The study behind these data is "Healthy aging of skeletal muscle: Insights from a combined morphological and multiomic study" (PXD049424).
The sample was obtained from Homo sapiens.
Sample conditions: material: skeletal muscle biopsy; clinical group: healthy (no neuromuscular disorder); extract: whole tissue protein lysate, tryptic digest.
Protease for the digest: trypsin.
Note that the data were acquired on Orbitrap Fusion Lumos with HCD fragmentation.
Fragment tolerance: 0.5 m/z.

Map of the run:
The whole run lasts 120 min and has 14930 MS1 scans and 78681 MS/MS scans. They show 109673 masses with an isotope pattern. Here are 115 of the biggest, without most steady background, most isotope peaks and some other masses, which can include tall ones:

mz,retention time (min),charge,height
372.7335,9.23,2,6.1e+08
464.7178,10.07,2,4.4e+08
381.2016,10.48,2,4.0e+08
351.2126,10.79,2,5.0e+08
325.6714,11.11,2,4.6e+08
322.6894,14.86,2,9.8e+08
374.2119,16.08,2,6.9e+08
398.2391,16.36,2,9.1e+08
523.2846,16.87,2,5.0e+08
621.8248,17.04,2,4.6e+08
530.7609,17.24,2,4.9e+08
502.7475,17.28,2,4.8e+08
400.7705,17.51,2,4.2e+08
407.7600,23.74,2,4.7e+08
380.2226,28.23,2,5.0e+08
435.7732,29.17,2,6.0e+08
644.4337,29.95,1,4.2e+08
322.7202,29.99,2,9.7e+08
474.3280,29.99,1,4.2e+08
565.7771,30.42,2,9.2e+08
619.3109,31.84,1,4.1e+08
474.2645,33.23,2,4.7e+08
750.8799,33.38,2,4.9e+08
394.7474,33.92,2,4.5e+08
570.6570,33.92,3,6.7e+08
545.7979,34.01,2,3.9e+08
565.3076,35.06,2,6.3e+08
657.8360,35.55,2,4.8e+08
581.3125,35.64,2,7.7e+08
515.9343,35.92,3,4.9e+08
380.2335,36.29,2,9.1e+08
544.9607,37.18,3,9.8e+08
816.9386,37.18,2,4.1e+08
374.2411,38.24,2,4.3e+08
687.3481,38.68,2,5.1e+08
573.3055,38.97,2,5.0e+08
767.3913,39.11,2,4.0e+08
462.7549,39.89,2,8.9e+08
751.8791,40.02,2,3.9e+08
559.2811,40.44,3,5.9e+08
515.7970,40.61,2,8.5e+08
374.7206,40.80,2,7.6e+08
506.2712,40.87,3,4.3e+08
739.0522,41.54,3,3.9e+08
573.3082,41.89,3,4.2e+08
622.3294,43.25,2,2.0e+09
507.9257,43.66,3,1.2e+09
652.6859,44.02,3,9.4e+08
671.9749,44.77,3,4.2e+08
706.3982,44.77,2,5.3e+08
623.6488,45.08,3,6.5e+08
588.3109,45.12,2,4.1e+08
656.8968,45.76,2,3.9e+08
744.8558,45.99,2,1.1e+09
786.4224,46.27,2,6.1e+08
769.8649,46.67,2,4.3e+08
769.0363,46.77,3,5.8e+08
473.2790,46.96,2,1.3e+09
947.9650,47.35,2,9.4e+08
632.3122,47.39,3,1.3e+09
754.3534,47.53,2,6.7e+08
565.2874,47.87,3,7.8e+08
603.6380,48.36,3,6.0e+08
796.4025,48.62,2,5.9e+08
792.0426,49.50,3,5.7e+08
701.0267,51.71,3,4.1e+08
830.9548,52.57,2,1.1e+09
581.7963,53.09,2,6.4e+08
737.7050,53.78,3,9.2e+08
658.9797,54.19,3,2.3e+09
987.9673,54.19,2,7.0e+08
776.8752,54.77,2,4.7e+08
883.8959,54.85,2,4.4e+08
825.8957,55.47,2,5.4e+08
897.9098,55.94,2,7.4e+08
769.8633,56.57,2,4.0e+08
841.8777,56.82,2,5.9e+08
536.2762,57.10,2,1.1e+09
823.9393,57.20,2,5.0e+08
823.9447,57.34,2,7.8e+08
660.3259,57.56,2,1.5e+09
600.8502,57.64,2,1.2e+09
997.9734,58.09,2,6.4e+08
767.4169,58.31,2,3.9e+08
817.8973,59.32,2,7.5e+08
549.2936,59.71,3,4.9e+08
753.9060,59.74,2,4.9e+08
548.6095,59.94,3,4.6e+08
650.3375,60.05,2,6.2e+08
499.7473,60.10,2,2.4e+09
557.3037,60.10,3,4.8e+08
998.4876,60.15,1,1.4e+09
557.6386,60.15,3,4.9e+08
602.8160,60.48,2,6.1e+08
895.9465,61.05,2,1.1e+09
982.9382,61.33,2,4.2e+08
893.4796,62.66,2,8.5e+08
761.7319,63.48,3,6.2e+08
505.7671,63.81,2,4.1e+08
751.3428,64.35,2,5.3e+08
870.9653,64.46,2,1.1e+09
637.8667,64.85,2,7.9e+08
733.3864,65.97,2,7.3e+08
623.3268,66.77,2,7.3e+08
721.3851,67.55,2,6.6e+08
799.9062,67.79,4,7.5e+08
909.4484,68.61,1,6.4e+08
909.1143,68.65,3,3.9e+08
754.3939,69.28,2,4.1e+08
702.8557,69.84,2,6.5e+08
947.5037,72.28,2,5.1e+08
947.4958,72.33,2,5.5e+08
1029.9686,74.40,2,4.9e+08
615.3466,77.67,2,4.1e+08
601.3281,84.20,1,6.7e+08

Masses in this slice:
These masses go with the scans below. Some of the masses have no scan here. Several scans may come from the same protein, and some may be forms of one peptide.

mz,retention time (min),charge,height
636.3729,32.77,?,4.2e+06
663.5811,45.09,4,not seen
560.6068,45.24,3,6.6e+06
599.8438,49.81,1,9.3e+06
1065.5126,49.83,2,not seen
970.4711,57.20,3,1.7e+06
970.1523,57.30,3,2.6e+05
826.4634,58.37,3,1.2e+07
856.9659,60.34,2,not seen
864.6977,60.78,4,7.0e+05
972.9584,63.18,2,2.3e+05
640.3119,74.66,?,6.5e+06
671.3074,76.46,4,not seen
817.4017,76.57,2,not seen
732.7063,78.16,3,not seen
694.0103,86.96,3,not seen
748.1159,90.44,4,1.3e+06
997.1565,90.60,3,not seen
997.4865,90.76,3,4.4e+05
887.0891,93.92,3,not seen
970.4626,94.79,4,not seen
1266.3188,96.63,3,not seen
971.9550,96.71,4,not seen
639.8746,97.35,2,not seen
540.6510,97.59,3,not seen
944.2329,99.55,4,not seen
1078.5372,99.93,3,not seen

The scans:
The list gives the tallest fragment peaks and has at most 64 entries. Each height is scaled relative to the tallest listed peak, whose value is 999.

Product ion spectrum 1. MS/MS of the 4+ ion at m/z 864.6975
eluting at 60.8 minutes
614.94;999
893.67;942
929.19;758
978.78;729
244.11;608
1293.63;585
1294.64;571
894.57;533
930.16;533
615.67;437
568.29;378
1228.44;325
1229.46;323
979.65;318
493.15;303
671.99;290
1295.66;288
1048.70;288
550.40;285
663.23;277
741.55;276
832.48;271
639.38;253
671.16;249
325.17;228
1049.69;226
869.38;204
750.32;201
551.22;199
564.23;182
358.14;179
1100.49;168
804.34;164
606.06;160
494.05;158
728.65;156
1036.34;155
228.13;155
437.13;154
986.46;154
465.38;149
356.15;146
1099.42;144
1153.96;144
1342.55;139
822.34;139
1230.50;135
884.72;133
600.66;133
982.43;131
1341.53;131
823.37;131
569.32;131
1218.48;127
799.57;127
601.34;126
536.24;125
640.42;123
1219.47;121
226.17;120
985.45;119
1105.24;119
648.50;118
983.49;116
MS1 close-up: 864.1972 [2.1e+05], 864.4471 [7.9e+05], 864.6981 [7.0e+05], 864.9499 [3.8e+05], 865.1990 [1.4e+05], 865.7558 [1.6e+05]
Match: IWHHTFYNELR[Deamidated]VAPEEHPVLLTEATLNPK
P(correct): 0.98
Source protein: POTE ankyrin domain family member F (POTEF, A5A3E0)
Fragment assignments: 226.17 y2-H2O; 244.11 y2; 358.14 y3; 437.13 b3; 493.15 b7^2+; 550.40 b8^2+ or y10^2+; 614.94 b9^2+; 648.50 y12^2+; 671.16 b10^2+; 799.57 b12^2+; 804.34 b6-H2O; 822.34 b6; 985.45 b7; 986.46 y9; 1099.42 b8 or y10; 1228.44 b9; 1341.53 b10; 1342.55 b22^2+

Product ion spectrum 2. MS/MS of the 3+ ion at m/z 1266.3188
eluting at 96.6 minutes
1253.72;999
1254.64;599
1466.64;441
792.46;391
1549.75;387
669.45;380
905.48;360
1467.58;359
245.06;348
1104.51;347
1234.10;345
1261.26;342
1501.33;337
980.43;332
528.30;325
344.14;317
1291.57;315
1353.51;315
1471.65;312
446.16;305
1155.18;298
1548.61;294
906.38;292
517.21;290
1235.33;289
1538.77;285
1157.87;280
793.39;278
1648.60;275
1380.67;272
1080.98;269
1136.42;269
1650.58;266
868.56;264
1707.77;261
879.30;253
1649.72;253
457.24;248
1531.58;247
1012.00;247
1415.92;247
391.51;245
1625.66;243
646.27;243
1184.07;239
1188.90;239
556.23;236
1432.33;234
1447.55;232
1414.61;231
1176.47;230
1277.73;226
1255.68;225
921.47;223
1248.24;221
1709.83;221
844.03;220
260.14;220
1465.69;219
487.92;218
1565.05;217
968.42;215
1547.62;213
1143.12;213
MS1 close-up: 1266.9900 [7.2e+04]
Match: MLVVLLQANRDPDAGIDEAQVEQDAQALFQAGELK isolated at M+1
P(correct): 0.60
Also possible: MLVVLLQANRDPDAGIDEAQVEQDAQALFQ[Deamidated]AGELK [0.10]
Deamidation and a 13C precursor both add about 1 Da.
Source protein: Annexin A5 (ANXA5, P08758), if the peptide is right
Fragment assignments, taking the likeliest candidate: 245.06 b2; 260.14 y2; 344.14 b3; 446.16 y4; 517.21 y5; 528.30 a5; 556.23 b5; 646.27 y12^2+; 669.45 b6; 792.46 y7; 868.56 b8; 905.48 y8; 1012.00 b19^2+; 1080.98 y30^3+; 1104.51 y10; 1253.72 b23^2+ or b11; 1465.69 b13; 1547.62 y14

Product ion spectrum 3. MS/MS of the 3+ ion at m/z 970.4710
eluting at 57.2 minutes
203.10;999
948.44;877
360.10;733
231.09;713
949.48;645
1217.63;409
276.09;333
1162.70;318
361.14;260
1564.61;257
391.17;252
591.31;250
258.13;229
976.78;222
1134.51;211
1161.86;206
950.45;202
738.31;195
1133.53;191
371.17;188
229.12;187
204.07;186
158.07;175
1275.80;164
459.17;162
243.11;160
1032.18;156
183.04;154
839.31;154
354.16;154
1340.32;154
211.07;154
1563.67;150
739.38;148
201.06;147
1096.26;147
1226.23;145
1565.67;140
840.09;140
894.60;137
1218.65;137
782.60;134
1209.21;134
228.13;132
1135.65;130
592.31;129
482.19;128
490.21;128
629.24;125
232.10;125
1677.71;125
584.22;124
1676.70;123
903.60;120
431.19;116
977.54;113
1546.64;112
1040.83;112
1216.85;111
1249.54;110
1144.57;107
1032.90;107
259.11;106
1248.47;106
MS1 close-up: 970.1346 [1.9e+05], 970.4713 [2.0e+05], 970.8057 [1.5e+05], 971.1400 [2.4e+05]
Match: MVEVQNQQFQIN[Deamidated]SNDGKPLFTVDEK
P(correct): 0.35
Also possible: MVEVQNQQFQ[Deamidated]INSNDGKPLFTVDEK [0.20]; MVEVQNQQFQINSN[Deamidated]DGKPLFTVDEK [0.15]; MVEVQNQQ[Deamidated]FQINSNDGKPLFTVDEK [0.05]
The doubt is over which residue is modified.
Source protein: Gamma-sarcoglycan (SGCG, Q13326), if the peptide is right
Fragment assignments, taking the likeliest candidate: 203.10 a2; 231.09 b2; 258.13 y2-H2O; 276.09 y2; 360.10 b3; 361.14 b3 isotope; 391.17 y3; 431.19 a4; 459.17 b4; 490.21 y4; 591.31 y5; 592.31 y5 isotope; 738.31 y6; 839.31 y15^2+; 894.60 y16-H2O^2+; 903.60 y16^2+; 948.44 y8; 949.48 y8 isotope; 1032.18 y18-H2O^2+; 1040.83 y18^2+; 1133.53 y10; 1161.86 y20^2+; 1226.23 y21^2+; 1248.47 y11; 1275.80 y22^2+; 1340.32 y23^2+; 1546.64 y14-H2O; 1564.61 y14; 1565.67 y14 isotope

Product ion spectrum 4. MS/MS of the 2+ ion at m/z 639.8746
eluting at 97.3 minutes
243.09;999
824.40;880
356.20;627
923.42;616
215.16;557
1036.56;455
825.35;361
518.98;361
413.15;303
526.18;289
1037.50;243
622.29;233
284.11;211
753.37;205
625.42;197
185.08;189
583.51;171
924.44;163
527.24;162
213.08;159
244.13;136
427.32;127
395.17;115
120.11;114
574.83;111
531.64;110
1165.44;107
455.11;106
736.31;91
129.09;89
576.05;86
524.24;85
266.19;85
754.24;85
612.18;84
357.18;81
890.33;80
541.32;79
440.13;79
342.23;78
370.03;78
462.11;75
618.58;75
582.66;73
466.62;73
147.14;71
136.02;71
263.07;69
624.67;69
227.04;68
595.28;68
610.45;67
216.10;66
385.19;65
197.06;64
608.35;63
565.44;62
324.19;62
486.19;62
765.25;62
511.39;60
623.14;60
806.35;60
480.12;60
Match: LELVAQVLEHK
P(correct): 0.99
Source protein: Calsequestrin-2 (CASQ2, O14958)
Fragment assignments: 129.09 y1-H2O; 147.14 y1; 215.16 a2; 243.09 b2; 266.19 y2-H2O; 284.11 y2; 356.20 b3; 357.18 b3 isotope; 395.17 y3-H2O; 413.15 y3; 427.32 a4; 455.11 b4; 518.98 y9^2+; 526.18 y4 or b5; 583.51 y10^2+; 608.35 y5-NH3; 625.42 y5; 736.31 y6-NH3 or b7-NH3; 753.37 y6 or b7; 806.35 y7-H2O; 824.40 y7; 825.35 y7 isotope; 923.42 y8; 924.44 y8 isotope; 1036.56 y9; 1037.50 y9 isotope

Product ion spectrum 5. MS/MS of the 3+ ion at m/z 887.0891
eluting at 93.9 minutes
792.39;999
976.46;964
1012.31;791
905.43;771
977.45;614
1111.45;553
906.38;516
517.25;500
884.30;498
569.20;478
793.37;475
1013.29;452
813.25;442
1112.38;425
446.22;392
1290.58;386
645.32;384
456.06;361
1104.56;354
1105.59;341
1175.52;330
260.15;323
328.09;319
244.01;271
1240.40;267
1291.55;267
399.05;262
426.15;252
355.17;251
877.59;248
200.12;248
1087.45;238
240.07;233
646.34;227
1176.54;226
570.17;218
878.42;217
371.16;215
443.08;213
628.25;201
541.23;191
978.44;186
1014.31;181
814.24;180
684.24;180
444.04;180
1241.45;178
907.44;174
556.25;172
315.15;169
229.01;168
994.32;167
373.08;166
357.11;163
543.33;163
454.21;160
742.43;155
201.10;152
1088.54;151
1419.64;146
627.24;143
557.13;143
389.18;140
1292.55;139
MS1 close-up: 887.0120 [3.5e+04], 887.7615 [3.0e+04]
Match: DPDAGIDEAQVEQDAQALFQAGELK isolated at M+1
P(correct): 0.85
Source protein: Annexin A5 (ANXA5, P08758)
Fragment assignments: 200.12 b4^2+; 260.15 y2; 328.09 b3; 371.16 y3-H2O or a4; 389.18 y3; 399.05 b4; 446.22 y4; 456.06 b5; 517.25 y5; 541.23 a6; 556.25 b11^2+; 569.20 b6; 570.17 b6 isotope; 627.24 y6-H2O; 628.25 y6-NH3; 645.32 y6; 684.24 b7; 742.43 b14^2+; 792.39 y7; 793.37 y7 isotope; 813.25 b8; 814.24 b8 isotope; 877.59 b17^2+; 884.30 b9; 905.43 y8; 906.38 y8 isotope; 976.46 y9; 977.45 y9 isotope; 994.32 b10-H2O; 1012.31 b10; 1013.29 b10 isotope; 1087.45 y10-NH3; 1088.54 y10-NH3 isotope; 1104.56 y10; 1111.45 b11; 1112.38 b11 isotope; 1175.52 y11; 1176.54 y11 isotope; 1240.40 b12; 1241.45 b12 isotope; 1290.58 y12; 1291.55 y12 isotope

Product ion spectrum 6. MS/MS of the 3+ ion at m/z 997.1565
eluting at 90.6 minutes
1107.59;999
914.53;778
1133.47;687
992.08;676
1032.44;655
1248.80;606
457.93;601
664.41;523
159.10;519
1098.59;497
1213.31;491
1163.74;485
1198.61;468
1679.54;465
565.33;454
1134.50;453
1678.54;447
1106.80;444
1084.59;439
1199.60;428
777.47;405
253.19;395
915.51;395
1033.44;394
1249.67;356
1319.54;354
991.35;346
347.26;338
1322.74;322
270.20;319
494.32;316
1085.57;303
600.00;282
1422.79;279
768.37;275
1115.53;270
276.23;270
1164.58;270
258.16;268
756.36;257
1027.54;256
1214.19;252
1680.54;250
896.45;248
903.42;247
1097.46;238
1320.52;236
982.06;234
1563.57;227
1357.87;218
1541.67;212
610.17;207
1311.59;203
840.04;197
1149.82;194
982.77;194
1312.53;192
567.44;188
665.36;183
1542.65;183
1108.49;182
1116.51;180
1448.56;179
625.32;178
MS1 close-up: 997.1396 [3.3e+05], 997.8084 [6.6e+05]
Match: LRPEEMFETWEDDLNGIHIVAFAEK
P(correct): 0.99
Source protein: Calsequestrin-2 (CASQ2, O14958)
Fragment assignments: 159.10 immonium W; 258.16 y2-H2O; 270.20 b2; 276.23 y2; 347.26 y3; 457.93 y8^2+; 494.32 y4; 565.33 y5; 567.44 b9^2+; 600.00 y11^2+; 625.32 b5; 664.41 y6; 665.36 y6 isotope; 756.36 b6; 777.47 y7; 840.04 b13^2+; 896.45 b14^2+ or y8-H2O; 903.42 b7; 914.53 y8; 915.51 y8 isotope; 982.06 b16^2+; 991.35 precursor-H2O^3+; 1027.54 y9; 1032.44 b8; 1033.44 b8 isotope; 1084.59 y10; 1085.57 y10 isotope; 1106.80 b18^2+; 1115.53 b9-H2O; 1133.47 b9; 1134.50 b9 isotope; 1163.74 b19^2+; 1198.61 y11; 1199.60 y11 isotope; 1213.31 b20^2+; 1248.80 b21^2+; 1311.59 y12; 1312.53 y12 isotope; 1319.54 b10; 1320.52 b10 isotope; 1357.87 b23^2+; 1448.56 b11; 1541.67 y14; 1542.65 y14 isotope; 1563.57 b12; 1678.54 b13; 1679.54 b13 isotope

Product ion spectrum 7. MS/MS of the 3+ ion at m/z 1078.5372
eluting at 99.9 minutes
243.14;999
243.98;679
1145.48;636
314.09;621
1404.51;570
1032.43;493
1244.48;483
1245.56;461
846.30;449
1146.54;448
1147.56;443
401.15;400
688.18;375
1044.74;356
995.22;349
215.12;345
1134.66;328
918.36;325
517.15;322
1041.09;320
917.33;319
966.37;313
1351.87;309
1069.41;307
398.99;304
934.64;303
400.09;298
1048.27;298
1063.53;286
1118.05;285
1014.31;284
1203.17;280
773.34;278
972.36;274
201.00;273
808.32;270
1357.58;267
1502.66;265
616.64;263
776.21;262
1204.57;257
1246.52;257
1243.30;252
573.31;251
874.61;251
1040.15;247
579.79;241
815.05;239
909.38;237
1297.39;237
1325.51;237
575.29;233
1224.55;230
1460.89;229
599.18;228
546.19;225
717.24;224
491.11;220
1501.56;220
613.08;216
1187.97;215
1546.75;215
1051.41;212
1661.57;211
Match: IEALSQMDILFHSSDGMLVLDAETVC[Carbamidomethyl]LPK isolated at M+1
P(correct): 0.95
Source protein: Gamma-sarcoglycan (SGCG, Q13326)
Fragment assignments: 215.12 a2; 243.14 b2; 314.09 b3; 517.15 y4; 573.31 y10^2+; 599.18 y5-NH3; 717.24 y6; 773.34 b7 or y14^2+; 846.30 y7; 874.61 y16^2+; 909.38 y17-NH3^2+ or y17-H2O^2+; 917.33 y8; 918.36 y17^2+; 995.22 b18^2+; 1014.31 y9-H2O; 1032.43 y9; 1044.74 b19^2+; 1051.41 y19-NH3^2+ or y19-H2O^2+; 1145.48 y10; 1146.54 y10 isotope; 1244.48 y11; 1245.56 y11 isotope; 1357.58 y12

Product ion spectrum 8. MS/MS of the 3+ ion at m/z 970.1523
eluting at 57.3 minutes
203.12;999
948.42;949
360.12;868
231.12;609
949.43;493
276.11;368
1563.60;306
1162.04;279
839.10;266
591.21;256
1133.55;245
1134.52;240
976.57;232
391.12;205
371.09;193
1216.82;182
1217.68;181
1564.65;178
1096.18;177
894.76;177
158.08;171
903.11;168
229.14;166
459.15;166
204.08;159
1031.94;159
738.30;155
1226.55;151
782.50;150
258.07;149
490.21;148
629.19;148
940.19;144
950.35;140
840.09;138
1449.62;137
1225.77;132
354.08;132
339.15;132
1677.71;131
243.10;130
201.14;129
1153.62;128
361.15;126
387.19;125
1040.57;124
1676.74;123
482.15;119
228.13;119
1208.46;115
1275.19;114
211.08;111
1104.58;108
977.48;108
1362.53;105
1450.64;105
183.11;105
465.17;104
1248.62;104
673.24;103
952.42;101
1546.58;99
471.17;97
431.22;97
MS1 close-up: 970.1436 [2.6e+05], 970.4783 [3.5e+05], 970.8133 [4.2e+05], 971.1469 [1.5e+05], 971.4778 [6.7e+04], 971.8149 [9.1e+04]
Match: MVEVQNQQFQINSNDGKPLFTVDEK
P(correct): 0.90
Source protein: Gamma-sarcoglycan (SGCG, Q13326)
Fragment assignments: 203.12 a2; 231.12 b2; 258.07 y2-H2O; 276.11 y2; 360.12 b3; 361.15 b3 isotope; 391.12 y3; 431.22 a4; 459.15 b4; 490.21 y4; 591.21 y5; 738.30 y6; 782.50 y14^2+; 839.10 y15^2+; 903.11 y16^2+; 948.42 y8; 949.43 y8 isotope; 976.57 y17^2+; 1040.57 y18^2+; 1104.58 y19^2+ or b9; 1133.55 y10; 1162.04 y20^2+; 1225.77 y21^2+; 1248.62 y11; 1275.19 y22^2+; 1362.53 y12; 1449.62 y13; 1450.64 y13 isotope; 1546.58 b13; 1563.60 y14; 1564.65 y14 isotope; 1676.74 y15; 1677.71 y15 isotope

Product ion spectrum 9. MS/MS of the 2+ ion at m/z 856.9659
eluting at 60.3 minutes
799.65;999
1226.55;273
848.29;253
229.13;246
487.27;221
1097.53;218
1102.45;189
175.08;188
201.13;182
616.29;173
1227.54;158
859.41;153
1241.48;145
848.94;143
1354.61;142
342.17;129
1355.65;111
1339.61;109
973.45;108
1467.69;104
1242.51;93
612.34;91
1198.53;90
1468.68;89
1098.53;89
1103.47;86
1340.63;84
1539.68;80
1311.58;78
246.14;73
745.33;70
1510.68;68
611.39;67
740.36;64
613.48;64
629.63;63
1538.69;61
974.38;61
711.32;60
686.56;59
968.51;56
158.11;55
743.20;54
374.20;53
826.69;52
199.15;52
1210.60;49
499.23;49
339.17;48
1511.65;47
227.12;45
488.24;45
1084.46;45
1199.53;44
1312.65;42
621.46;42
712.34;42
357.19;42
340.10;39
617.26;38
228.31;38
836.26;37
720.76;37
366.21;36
Match: DIILREDLEELQAR
P(correct): 0.99
Source protein: NADH-cytochrome b5 reductase 1 (CYB5R1, Q9UHQ9)
Fragment assignments: 158.11 y1-NH3; 175.08 y1; 201.13 a2; 229.13 b2 or y2-NH3; 246.14 y2; 342.17 b3; 357.19 y3-NH3; 374.20 y3; 487.27 y4; 488.24 y4 isotope; 611.39 b5; 616.29 y5; 617.26 y5 isotope; 686.56 y11^2+; 740.36 b6; 745.33 y6; 799.65 y13^2+; 848.94 precursor-NH3^2+; 968.51 b8; 973.45 y8; 974.38 y8 isotope; 1084.46 y9-H2O; 1097.53 b9; 1098.53 b9 isotope; 1102.45 y9; 1103.47 y9 isotope; 1226.55 b10; 1227.54 b10 isotope; 1241.48 y10-NH3; 1242.51 y10-NH3 isotope; 1311.58 a11; 1339.61 b11; 1340.63 b11 isotope; 1354.61 y11-NH3; 1355.65 y11-NH3 isotope; 1467.69 b12; 1468.68 b12 isotope; 1510.68 a13; 1538.69 b13

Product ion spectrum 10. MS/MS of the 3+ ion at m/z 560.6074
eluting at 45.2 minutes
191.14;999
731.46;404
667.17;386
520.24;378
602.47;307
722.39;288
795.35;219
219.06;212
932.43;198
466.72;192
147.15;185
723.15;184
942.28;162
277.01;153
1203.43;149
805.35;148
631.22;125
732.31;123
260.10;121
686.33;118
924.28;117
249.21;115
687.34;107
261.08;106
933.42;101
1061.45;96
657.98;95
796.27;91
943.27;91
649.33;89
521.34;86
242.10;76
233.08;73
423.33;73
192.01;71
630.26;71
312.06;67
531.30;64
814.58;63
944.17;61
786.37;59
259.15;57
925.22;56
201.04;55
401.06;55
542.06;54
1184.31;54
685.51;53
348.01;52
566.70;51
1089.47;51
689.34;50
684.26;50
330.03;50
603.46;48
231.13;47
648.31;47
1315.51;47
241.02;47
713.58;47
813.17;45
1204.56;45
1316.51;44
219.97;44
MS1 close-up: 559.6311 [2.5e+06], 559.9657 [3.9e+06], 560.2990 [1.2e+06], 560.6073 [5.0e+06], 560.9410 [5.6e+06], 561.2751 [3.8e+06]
Match: AFEEAAEHFQPYIK
P(correct): 0.99
Source protein: Calsequestrin-2 (CASQ2, O14958)
Fragment assignments: 147.15 y1; 191.14 a2; 201.04 b2-H2O; 219.06 b2; 242.10 y2-H2O; 260.10 y2; 330.03 b3-H2O; 348.01 b3; 423.33 y3; 466.72 y7^2+; 520.24 y4; 521.34 y4 isotope; 531.30 y8^2+; 566.70 y9^2+; 602.47 y10^2+; 630.26 y5-H2O; 631.22 y5-NH3; 648.31 y5; 657.98 y11-H2O^2+; 667.17 y11^2+; 722.39 y12-H2O^2+; 731.46 y12^2+; 795.35 y6; 796.27 y6 isotope; 805.35 y13^2+; 932.43 y7; 933.42 y7 isotope; 1061.45 y8; 1203.43 y10; 1204.56 y10 isotope

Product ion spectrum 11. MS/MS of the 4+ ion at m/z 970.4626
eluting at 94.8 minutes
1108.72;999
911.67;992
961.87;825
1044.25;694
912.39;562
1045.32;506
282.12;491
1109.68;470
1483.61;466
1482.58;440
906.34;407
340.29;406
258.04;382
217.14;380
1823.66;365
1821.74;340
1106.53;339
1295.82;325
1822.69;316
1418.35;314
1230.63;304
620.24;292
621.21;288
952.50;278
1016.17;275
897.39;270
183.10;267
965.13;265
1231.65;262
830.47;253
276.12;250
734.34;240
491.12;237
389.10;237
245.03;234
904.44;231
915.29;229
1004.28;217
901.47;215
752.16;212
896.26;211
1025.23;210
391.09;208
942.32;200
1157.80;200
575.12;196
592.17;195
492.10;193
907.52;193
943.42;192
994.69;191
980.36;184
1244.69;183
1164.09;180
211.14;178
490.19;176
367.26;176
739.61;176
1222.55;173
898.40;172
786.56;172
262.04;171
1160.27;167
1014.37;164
Match: M[Oxidation]NEVDFYEPFMDEPIAIPNKPYTEEELVEFVK
P(correct): 0.90
Source protein: Calsequestrin-2 (CASQ2, O14958)
Fragment assignments: 245.03 b2-NH3; 262.04 b2; 391.09 b3; 490.19 b4; 734.34 y6; 739.61 y19^3+; 752.16 b6; 911.67 y15^2+; 915.29 b7; 1044.25 b8; 1045.32 b8 isotope; 1108.72 y19^2+; 1222.55 y10; 1230.63 y21^2+; 1244.69 y31^3+; 1295.82 y22^2+; 1418.35 y24^2+; 1482.58 y12; 1483.61 y12 isotope; 1821.74 y15; 1822.69 y15 isotope

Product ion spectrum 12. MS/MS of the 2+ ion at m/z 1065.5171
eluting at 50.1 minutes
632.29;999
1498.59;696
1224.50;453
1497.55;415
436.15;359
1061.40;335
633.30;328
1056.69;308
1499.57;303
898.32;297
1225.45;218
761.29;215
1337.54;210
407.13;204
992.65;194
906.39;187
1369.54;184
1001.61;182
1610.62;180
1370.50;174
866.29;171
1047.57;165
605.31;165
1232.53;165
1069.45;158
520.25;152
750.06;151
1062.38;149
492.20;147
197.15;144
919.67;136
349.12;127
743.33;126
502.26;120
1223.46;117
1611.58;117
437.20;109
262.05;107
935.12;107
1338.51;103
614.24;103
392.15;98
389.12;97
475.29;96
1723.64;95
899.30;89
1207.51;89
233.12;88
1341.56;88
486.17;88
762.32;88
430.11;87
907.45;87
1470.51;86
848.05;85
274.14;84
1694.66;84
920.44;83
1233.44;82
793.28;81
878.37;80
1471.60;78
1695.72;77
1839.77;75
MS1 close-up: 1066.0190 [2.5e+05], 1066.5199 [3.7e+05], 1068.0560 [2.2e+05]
Match: KYDLLC[Carbamidomethyl]LYYHEPVSSDK
P(correct): 0.99
Source protein: Calsequestrin-2 (CASQ2, O14958)
Fragment assignments: 262.05 y2; 274.14 b2-H2O; 349.12 y3; 389.12 b3-H2O; 407.13 b3; 436.15 y4; 437.20 y4 isotope; 492.20 a4; 502.26 b4-H2O; 520.25 b4; 605.31 a5; 614.24 y6-H2O; 632.29 y6; 743.33 y7-H2O; 761.29 y7; 762.32 y7 isotope; 793.28 b6; 848.05 b13^2+; 878.37 a7; 898.32 y8; 899.30 y8 isotope; 906.39 b7; 907.45 b7 isotope; 935.12 b15^2+; 1001.61 y16^2+; 1056.69 precursor-H2O^2+; 1061.40 y9; 1062.38 y9 isotope; 1069.45 b8; 1207.51 y10-NH3; 1224.50 y10; 1225.45 y10 isotope; 1232.53 b9; 1233.44 b9 isotope; 1337.54 y11; 1338.51 y11 isotope; 1341.56 a10; 1369.54 b10; 1370.50 b10 isotope; 1497.55 y12; 1498.59 b11; 1499.57 b11 isotope; 1610.62 y13; 1611.58 y13 isotope; 1694.66 b13; 1695.72 b13 isotope; 1723.64 y14

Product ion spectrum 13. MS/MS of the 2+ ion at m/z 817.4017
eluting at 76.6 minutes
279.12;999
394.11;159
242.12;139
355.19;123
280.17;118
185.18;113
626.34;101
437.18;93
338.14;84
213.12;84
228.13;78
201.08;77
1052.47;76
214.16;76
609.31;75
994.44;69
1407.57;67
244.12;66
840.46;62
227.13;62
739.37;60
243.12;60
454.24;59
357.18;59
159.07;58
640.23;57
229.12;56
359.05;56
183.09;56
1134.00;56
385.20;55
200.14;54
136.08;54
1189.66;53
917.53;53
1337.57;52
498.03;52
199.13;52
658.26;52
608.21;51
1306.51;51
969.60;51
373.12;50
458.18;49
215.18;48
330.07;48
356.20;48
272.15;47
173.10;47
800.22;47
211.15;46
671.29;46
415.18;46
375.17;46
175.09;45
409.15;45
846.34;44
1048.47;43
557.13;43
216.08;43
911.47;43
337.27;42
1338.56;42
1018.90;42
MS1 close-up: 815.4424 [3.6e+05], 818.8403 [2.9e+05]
Match: QILVGDIGDTVEDPY
P(correct): 0.99
Source protein: Cofilin-2 (CFL2, Q9Y281)
Fragment assignments: 136.08 immonium Y; 242.12 b2; 279.12 y2; 337.27 b3-H2O; 338.14 b3-NH3; 355.19 b3; 394.11 y3; 437.18 b4-NH3; 454.24 b4; 608.21 b6-H2O; 609.31 b6-NH3; 626.34 b6; 739.37 b7; 911.47 b9; 994.44 b10-H2O; 1337.57 b13-H2O

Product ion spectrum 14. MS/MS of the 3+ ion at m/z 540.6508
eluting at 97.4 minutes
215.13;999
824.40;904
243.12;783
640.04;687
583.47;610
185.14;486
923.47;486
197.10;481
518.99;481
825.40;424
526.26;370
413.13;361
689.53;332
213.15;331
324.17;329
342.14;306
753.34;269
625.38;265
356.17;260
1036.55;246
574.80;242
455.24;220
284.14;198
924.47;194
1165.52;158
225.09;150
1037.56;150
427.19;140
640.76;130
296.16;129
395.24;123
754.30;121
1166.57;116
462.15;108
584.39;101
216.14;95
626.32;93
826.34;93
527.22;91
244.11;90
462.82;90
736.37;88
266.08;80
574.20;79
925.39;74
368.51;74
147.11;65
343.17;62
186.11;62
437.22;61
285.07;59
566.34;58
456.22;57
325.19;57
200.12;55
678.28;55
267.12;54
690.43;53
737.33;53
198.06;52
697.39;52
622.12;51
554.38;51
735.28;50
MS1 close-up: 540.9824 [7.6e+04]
Against scan 4, the neutral mass is about 341.20 Da heavier. Recurring here: scan 4's y2, y3, y5, y7, y8, y9, y9^2+ and y10^2+. Moved by the same mass: scan 4's b3 to 697.39 (b6 here).
Match: EIVLELVAQVLEHK
P(correct): 0.99
Source protein: Calsequestrin-2 (CASQ2, O14958)
Fragment assignments: 147.11 y1; 215.13 a2; 225.09 b2-H2O; 243.12 b2; 266.08 y2-H2O; 284.14 y2; 324.17 b3-H2O; 342.14 b3; 395.24 y3-H2O; 413.13 y3; 427.19 y11^3+ or a4; 437.22 b4-H2O; 455.24 b4; 456.22 b4 isotope; 462.15 y8^2+; 518.99 y9^2+; 526.26 y4; 527.22 y4 isotope; 566.34 b5-H2O; 574.20 y10-H2O^2+; 583.47 y10^2+; 625.38 y5; 626.32 y5 isotope; 640.04 y11^2+; 689.53 y12^2+; 697.39 b6; 735.28 y6-H2O; 736.37 y6-NH3; 753.34 y6; 754.30 y6 isotope; 824.40 y7; 825.40 y7 isotope; 923.47 y8; 924.47 y8 isotope; 1036.55 y9; 1037.56 y9 isotope; 1165.52 y10; 1166.57 y10 isotope

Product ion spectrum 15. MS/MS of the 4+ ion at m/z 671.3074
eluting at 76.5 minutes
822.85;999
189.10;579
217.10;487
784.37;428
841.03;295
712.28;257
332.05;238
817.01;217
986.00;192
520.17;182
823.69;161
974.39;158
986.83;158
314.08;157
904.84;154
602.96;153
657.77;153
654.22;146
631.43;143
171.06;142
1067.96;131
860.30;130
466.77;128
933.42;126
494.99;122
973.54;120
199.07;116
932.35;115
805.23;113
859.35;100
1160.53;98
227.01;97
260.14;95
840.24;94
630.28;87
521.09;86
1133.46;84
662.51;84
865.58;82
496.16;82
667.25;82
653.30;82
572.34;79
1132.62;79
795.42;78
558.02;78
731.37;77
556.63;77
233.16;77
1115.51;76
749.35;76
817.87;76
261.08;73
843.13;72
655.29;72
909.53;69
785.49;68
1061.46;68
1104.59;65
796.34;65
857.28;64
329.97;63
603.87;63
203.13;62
Match: SEDSEYYKAFEEAAEHFQPYIK isolated at M+1
P(correct): 0.85
Source protein: Calsequestrin-2 (CASQ2, O14958)
Fragment assignments: 189.10 a2; 199.07 b2-H2O; 217.10 b2; 260.14 y2; 314.08 b3-H2O; 332.05 b3; 466.77 y7^2+; 520.17 y4; 521.09 y4 isotope; 630.28 y5-H2O; 657.77 y16^3+ or y11-H2O^2+; 712.28 y17^3+; 784.37 y19^3+; 795.42 y6; 805.23 y13^2+; 822.85 y20^3+; 865.58 y21^3+; 904.84 y15^2+; 932.35 y7; 974.39 a8; 986.00 y16^2+; 1061.46 y8; 1067.96 y17^2+; 1115.51 y9-NH3; 1132.62 y9

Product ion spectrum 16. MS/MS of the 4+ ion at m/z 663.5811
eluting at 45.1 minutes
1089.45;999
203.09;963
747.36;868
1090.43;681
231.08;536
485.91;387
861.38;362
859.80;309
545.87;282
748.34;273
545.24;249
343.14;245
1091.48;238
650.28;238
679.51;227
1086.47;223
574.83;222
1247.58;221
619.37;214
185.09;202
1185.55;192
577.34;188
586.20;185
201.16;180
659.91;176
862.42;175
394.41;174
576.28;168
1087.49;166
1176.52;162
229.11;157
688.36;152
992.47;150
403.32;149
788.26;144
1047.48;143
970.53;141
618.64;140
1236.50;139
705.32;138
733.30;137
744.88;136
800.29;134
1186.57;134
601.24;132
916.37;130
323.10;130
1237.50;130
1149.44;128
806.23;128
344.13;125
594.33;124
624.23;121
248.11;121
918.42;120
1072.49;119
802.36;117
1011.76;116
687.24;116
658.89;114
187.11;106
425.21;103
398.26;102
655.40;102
Match: RGTSAASRMITN[Deamidated]SLNHDSPPSTPPR
P(correct): 0.25
Also possible: TEGGATLTVKDDQVFPMNPPKYDK [0.25]; RGTSAASRMITNSLNHDSPPSTPPR isolated at M+1 [0.15]; RGTSAASRMITNSLN[Deamidated]HDSPPSTPPR [0.15]
Source protein: Uncharacterized protein C19orf47 (C19orf47, Q8N9M1), if the peptide is right
Fragment assignments, taking the likeliest candidate: 185.09 y3^2+; 394.41 b8^2+; 545.87 y10^2+; 624.23 b12^2+; 918.42 b9; 1072.49 y10-H2O; 1247.58 b12

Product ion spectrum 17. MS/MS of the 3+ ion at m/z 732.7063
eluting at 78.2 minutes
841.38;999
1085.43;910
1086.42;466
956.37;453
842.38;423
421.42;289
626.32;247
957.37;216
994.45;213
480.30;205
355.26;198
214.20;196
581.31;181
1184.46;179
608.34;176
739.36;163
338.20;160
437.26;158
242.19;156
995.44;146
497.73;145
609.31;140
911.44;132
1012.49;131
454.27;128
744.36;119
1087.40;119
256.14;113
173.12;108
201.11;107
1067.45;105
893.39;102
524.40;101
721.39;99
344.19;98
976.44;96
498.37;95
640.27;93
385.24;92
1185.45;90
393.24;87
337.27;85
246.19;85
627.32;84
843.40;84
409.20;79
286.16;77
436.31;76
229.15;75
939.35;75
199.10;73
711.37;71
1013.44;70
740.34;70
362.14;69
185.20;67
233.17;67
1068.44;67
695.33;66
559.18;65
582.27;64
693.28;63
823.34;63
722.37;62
Compared with scan 13, the neutral mass is about 562.31 Da heavier. The peaks in common include that scan's b2, b3, b4, b6, b7 and b9. Shifted by that mass: scan 13's y2 to 841.38 (y7 here), y3 to 956.37 (y8 here).
Match: QILVGDIGDTVEDPYTSFVK
P(correct): 0.99
Source protein: Cofilin-2 (CFL2, Q9Y281)
Fragment assignments: 214.20 a2; 229.15 y2-NH3; 242.19 b2; 246.19 y2; 337.27 b3-H2O; 338.20 b3-NH3; 355.26 b3; 393.24 y3; 421.42 y7^2+; 436.31 b4-H2O; 437.26 b4-NH3; 454.27 b4; 480.30 y4; 497.73 b10-H2O^2+; 581.31 y5; 582.27 y5 isotope; 608.34 b6-H2O; 626.32 b6; 627.32 b6 isotope; 711.37 a7; 721.39 b7-H2O; 739.36 b7; 740.34 b7 isotope; 744.36 y6; 823.34 y7-H2O; 841.38 y7; 842.38 y7 isotope; 893.39 b9-H2O or b17-H2O^2+; 911.44 b9; 939.35 y8-NH3; 956.37 y8; 957.37 y8 isotope; 976.44 b18^2+; 994.45 b10-H2O; 995.44 b10-H2O isotope; 1012.49 b10; 1013.44 b10 isotope; 1067.45 y9-H2O; 1085.43 y9; 1086.42 y9 isotope; 1184.46 y10; 1185.45 y10 isotope

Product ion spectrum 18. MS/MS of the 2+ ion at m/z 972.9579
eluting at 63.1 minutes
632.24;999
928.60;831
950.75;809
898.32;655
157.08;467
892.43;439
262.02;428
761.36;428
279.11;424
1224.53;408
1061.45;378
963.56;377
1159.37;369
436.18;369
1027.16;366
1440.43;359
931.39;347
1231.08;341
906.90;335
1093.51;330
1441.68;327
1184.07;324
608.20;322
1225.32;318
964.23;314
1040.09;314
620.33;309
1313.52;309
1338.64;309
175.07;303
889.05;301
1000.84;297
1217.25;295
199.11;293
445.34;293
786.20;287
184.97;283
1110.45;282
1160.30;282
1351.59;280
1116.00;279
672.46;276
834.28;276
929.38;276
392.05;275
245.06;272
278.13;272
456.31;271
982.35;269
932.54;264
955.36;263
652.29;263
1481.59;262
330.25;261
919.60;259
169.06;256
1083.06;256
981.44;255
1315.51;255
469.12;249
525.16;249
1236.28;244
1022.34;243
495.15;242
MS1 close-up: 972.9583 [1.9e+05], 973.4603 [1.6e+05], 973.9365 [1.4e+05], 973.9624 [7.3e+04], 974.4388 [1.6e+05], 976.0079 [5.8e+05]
Relative to scan 12, the neutral mass is about 185.12 Da lighter. Shared peaks include scan 12's y2, y4, y6, y7, y8, y9 and y10. Shifted by that mass: that scan's b6 to 608.20 (b5 here), b11 to 1313.52 (b10 here).
Match: YDLLCLYYHEPVSSDK
P(correct): 0.99
Source protein: Calsequestrin-2 (CASQ2, O14958)
Fragment assignments: 245.06 y2-NH3; 262.02 y2; 279.11 b2; 392.05 b3; 436.18 y4; 608.20 b5; 632.24 y6; 761.36 y7; 898.32 y8; 963.56 precursor-H2O^2+; 1061.45 y9; 1224.53 y10; 1313.52 b10; 1440.43 y12

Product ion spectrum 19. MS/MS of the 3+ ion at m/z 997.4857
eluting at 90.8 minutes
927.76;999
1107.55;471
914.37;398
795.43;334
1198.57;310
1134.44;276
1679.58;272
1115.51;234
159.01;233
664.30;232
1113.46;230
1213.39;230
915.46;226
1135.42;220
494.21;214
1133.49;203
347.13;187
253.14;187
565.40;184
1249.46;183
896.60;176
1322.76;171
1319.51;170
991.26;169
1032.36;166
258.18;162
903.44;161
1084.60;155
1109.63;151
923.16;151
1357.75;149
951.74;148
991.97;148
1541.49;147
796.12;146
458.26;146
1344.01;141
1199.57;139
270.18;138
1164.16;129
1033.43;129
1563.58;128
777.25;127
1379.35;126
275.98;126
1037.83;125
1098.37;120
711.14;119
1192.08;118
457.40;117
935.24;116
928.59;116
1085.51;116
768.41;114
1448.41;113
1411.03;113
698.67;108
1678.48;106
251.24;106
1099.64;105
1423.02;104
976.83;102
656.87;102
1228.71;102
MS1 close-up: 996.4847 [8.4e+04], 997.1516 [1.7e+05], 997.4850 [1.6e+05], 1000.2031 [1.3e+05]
Compared with scan 6, the neutral mass is about 0.99 Da heavier. Shared peaks include that scan's b20^2+, y2, y3, y4, y6, y7, y8 and y10.
Match: LRPEEMFETWEDDLN[Deamidated]GIHIVAFAEK
P(correct): 0.80
Also possible: LRPEEMFETWEDDLNGIHIVAFAEK isolated at M+1 [0.05]
Source protein: Calsequestrin-2 (CASQ2, O14958)
Fragment assignments, taking the likeliest candidate: 159.01 immonium W; 253.14 b2-NH3; 258.18 y2-H2O; 270.18 b2; 275.98 y2; 347.13 y3; 494.21 y4; 656.87 y12^2+; 664.30 y6; 777.25 y7; 896.60 b14^2+; 903.44 b7; 914.37 y8; 915.46 y8 isotope; 1032.36 b8; 1033.43 b8 isotope; 1084.60 y10; 1085.51 y10 isotope; 1107.55 b18^2+; 1115.51 b9-H2O; 1133.49 b9; 1164.16 b19^2+; 1199.57 y11; 1213.39 b20^2+; 1249.46 b21^2+; 1319.51 b10; 1322.76 b22^2+; 1423.02 b24^2+; 1563.58 b12

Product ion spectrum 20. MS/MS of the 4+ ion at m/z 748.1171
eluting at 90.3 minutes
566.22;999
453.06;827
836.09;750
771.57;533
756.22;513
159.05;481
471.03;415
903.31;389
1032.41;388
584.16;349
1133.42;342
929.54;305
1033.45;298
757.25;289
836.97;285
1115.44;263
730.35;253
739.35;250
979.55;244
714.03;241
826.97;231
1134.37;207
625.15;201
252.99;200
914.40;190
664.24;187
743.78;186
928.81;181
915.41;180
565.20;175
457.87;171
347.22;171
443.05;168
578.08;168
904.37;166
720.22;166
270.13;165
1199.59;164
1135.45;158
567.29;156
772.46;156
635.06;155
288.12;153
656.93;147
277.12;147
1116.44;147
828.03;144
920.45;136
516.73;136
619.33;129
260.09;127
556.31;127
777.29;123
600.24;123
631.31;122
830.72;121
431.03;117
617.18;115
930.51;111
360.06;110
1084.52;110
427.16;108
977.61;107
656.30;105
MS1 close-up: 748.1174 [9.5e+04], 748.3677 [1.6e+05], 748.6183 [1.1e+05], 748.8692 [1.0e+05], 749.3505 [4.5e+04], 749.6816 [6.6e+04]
The same neutral mass as scan 6, at another charge and at about the same time. The peaks in common include scan 6's b9, y3, y5, y6, y7, y8, y8^2+ and y10.
Match: LRPEEMFETWEDDLNGIHIVAFAEK
P(correct): 0.99
Source protein: Calsequestrin-2 (CASQ2, O14958)
Fragment assignments: 159.05 immonium W; 270.13 b2; 347.22 y3; 457.87 y8^2+; 516.73 b8^2+; 565.20 y5; 625.15 b5; 656.30 y12^2+; 664.24 y6; 714.03 y13^2+; 743.78 precursor-H2O^4+; 756.22 b6; 757.25 b6 isotope; 771.57 y14^2+; 777.29 y7; 830.72 b13-H2O^2+; 836.09 y15^2+; 903.31 b7; 904.37 b7 isotope; 914.40 y8; 928.81 y16^2+; 979.55 y17^2+; 1032.41 b8; 1033.45 b8 isotope; 1084.52 y10; 1115.44 b9-H2O; 1133.42 b9; 1134.37 b9 isotope

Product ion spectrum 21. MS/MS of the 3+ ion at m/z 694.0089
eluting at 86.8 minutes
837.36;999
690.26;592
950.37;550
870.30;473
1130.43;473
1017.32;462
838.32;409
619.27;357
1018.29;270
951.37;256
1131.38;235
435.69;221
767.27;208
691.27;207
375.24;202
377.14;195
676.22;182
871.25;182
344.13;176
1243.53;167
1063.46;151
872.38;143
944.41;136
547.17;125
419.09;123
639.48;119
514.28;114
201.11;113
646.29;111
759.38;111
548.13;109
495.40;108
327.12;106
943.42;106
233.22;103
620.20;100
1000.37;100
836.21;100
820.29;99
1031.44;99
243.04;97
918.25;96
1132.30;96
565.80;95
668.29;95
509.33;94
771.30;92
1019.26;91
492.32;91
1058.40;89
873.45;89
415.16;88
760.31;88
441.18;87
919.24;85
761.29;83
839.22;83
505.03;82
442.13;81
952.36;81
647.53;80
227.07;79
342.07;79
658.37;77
Match: VPEDPTQCFLLFANQTEK
P(correct): 0.99
Source protein: NADH-cytochrome b5 reductase 1 (CYB5R1, Q9UHQ9)
Fragment assignments: 377.14 y3; 419.09 y7^2+; 441.18 b4; 509.33 b9^2+; 565.80 b10^2+; 619.27 y5; 620.20 y5 isotope; 690.26 y6; 691.27 y6 isotope; 767.27 b7; 820.29 y14^2+ or y7-NH3; 837.36 y7; 838.32 y7 isotope; 870.30 b8; 871.25 b8 isotope; 950.37 y8; 951.37 y8 isotope; 1017.32 b9; 1018.29 b9 isotope; 1063.46 y9; 1130.43 b10; 1131.38 b10 isotope; 1243.53 b11

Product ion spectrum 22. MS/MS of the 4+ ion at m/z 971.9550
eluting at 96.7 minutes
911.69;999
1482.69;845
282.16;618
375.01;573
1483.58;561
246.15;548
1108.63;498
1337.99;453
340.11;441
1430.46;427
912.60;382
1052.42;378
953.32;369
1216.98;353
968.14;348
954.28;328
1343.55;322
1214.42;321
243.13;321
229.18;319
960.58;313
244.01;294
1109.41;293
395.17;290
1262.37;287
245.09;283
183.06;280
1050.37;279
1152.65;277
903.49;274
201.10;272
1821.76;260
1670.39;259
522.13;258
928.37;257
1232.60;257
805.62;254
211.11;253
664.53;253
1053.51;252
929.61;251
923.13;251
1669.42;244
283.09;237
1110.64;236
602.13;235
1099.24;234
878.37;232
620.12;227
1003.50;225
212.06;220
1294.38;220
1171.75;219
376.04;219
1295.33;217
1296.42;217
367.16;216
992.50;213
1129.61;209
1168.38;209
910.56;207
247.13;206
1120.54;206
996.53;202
Match: none found

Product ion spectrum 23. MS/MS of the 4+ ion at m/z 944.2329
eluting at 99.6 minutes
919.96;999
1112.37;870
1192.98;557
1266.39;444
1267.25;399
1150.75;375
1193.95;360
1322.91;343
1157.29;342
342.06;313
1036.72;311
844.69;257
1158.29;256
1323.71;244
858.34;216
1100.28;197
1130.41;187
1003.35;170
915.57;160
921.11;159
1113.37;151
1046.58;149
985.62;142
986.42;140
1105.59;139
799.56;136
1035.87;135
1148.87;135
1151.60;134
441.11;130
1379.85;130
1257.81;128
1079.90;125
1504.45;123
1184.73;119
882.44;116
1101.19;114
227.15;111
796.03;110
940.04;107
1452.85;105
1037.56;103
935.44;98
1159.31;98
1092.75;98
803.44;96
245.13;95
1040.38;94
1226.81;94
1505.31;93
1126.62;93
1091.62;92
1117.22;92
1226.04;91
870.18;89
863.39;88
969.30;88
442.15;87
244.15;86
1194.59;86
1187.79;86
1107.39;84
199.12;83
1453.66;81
Against scan 21, the neutral mass is about 1693.90 Da heavier. Recurring here: scan 21's b4, b8 and b10. Moved by the same mass, divided by the ion's charge: scan 21's y7^2+ to 1266.39 (y21^2+ here).
Match: VPEDPTQCFLLFANQTEKDIILREDLEELQAR
P(correct): 0.99
Source protein: NADH-cytochrome b5 reductase 1 (CYB5R1, Q9UHQ9)
Fragment assignments: 244.15 y4^2+; 441.11 b4; 799.56 y13^2+; 844.69 y21^3+; 858.34 y7; 870.18 b8; 882.44 y22^3+; 919.96 y23^3+; 940.04 precursor-H2O^4+; 985.62 y16^2+; 1003.35 y25^3+; 1035.87 y17^2+; 1079.90 y27^3+ or b19-H2O^2+; 1100.28 y18^2+; 1112.37 y28^3+ or b10-H2O; 1130.41 b10; 1150.75 y29^3+; 1157.29 y19^2+; 1192.98 y20^2+; 1266.39 y21^2+; 1322.91 y22^2+; 1452.85 y24^2+; 1504.45 y25^2+

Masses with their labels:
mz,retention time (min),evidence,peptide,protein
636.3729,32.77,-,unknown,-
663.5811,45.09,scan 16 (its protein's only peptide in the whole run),RGTSAASRMITN[Deamidated]SLNHDSPPSTPPR (only a guess),"C19orf47, if the peptide is right (rests on one peptide)"
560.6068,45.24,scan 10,AFEEAAEHFQPYIK,CASQ2
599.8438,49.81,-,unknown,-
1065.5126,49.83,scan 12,KYDLLC[Carbamidomethyl]LYYHEPVSSDK,CASQ2
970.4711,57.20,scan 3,MVEVQNQQFQIN[Deamidated]SNDGKPLFTVDEK (only a guess),"SGCG, if the peptide is right"
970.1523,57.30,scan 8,MVEVQNQQFQINSNDGKPLFTVDEK,SGCG
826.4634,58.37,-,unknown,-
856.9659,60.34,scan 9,DIILREDLEELQAR,CYB5R1
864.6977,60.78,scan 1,IWHHTFYNELR[Deamidated]VAPEEHPVLLTEATLNPK,POTEF
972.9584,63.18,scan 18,YDLLCLYYHEPVSSDK,CASQ2
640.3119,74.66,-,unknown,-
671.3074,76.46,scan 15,SEDSEYYKAFEEAAEHFQPYIK isolated at M+1,CASQ2
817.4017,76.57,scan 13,QILVGDIGDTVEDPY,CFL2
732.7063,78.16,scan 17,QILVGDIGDTVEDPYTSFVK,CFL2
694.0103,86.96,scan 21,VPEDPTQCFLLFANQTEK,CYB5R1
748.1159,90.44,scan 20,LRPEEMFETWEDDLNGIHIVAFAEK,CASQ2
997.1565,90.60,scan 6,LRPEEMFETWEDDLNGIHIVAFAEK,CASQ2
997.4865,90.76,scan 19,LRPEEMFETWEDDLN[Deamidated]GIHIVAFAEK (modification uncertain),CASQ2
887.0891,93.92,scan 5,DPDAGIDEAQVEQDAQALFQAGELK isolated at M+1,ANXA5
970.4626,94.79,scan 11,M[Oxidation]NEVDFYEPFMDEPIAIPNKPYTEEELVEFVK,CASQ2
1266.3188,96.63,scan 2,MLVVLLQANRDPDAGIDEAQVEQDAQALFQAGELK isolated at M+1 (uncertain),"ANXA5, if the peptide is right"
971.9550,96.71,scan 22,unknown,-
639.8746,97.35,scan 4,LELVAQVLEHK,CASQ2
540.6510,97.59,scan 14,EIVLELVAQVLEHK,CASQ2
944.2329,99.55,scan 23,VPEDPTQCFLLFANQTEKDIILREDLEELQAR,CYB5R1
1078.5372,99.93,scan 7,IEALSQMDILFHSSDGMLVLDAETVC[Carbamidomethyl]LPK isolated at M+1,SGCG

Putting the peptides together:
- Scans 4, 6, 10, 11, 12, 14, 15, 18, 19 and 20: 8 peptides of Calsequestrin-2 (CASQ2, O14958). These scans cover residues 48-64, 74-87, 173-194, 211-242 and 252-276 of its 399 residues.
- Scans 7 and 8: 2 peptides of Gamma-sarcoglycan (SGCG, Q13326). These scans cover residues 132-156 and 218-246 of its 291 residues. Scan 3 may belong here too.
- Scans 9, 21 and 23: 3 peptides of NADH-cytochrome b5 reductase 1 (CYB5R1, Q9UHQ9). These scans cover residues 201-232 of its 305 residues.
- Scans 13 and 17: 2 peptides of Cofilin-2 (CFL2, Q9Y281). These scans cover residues 54-73 of its 166 residues.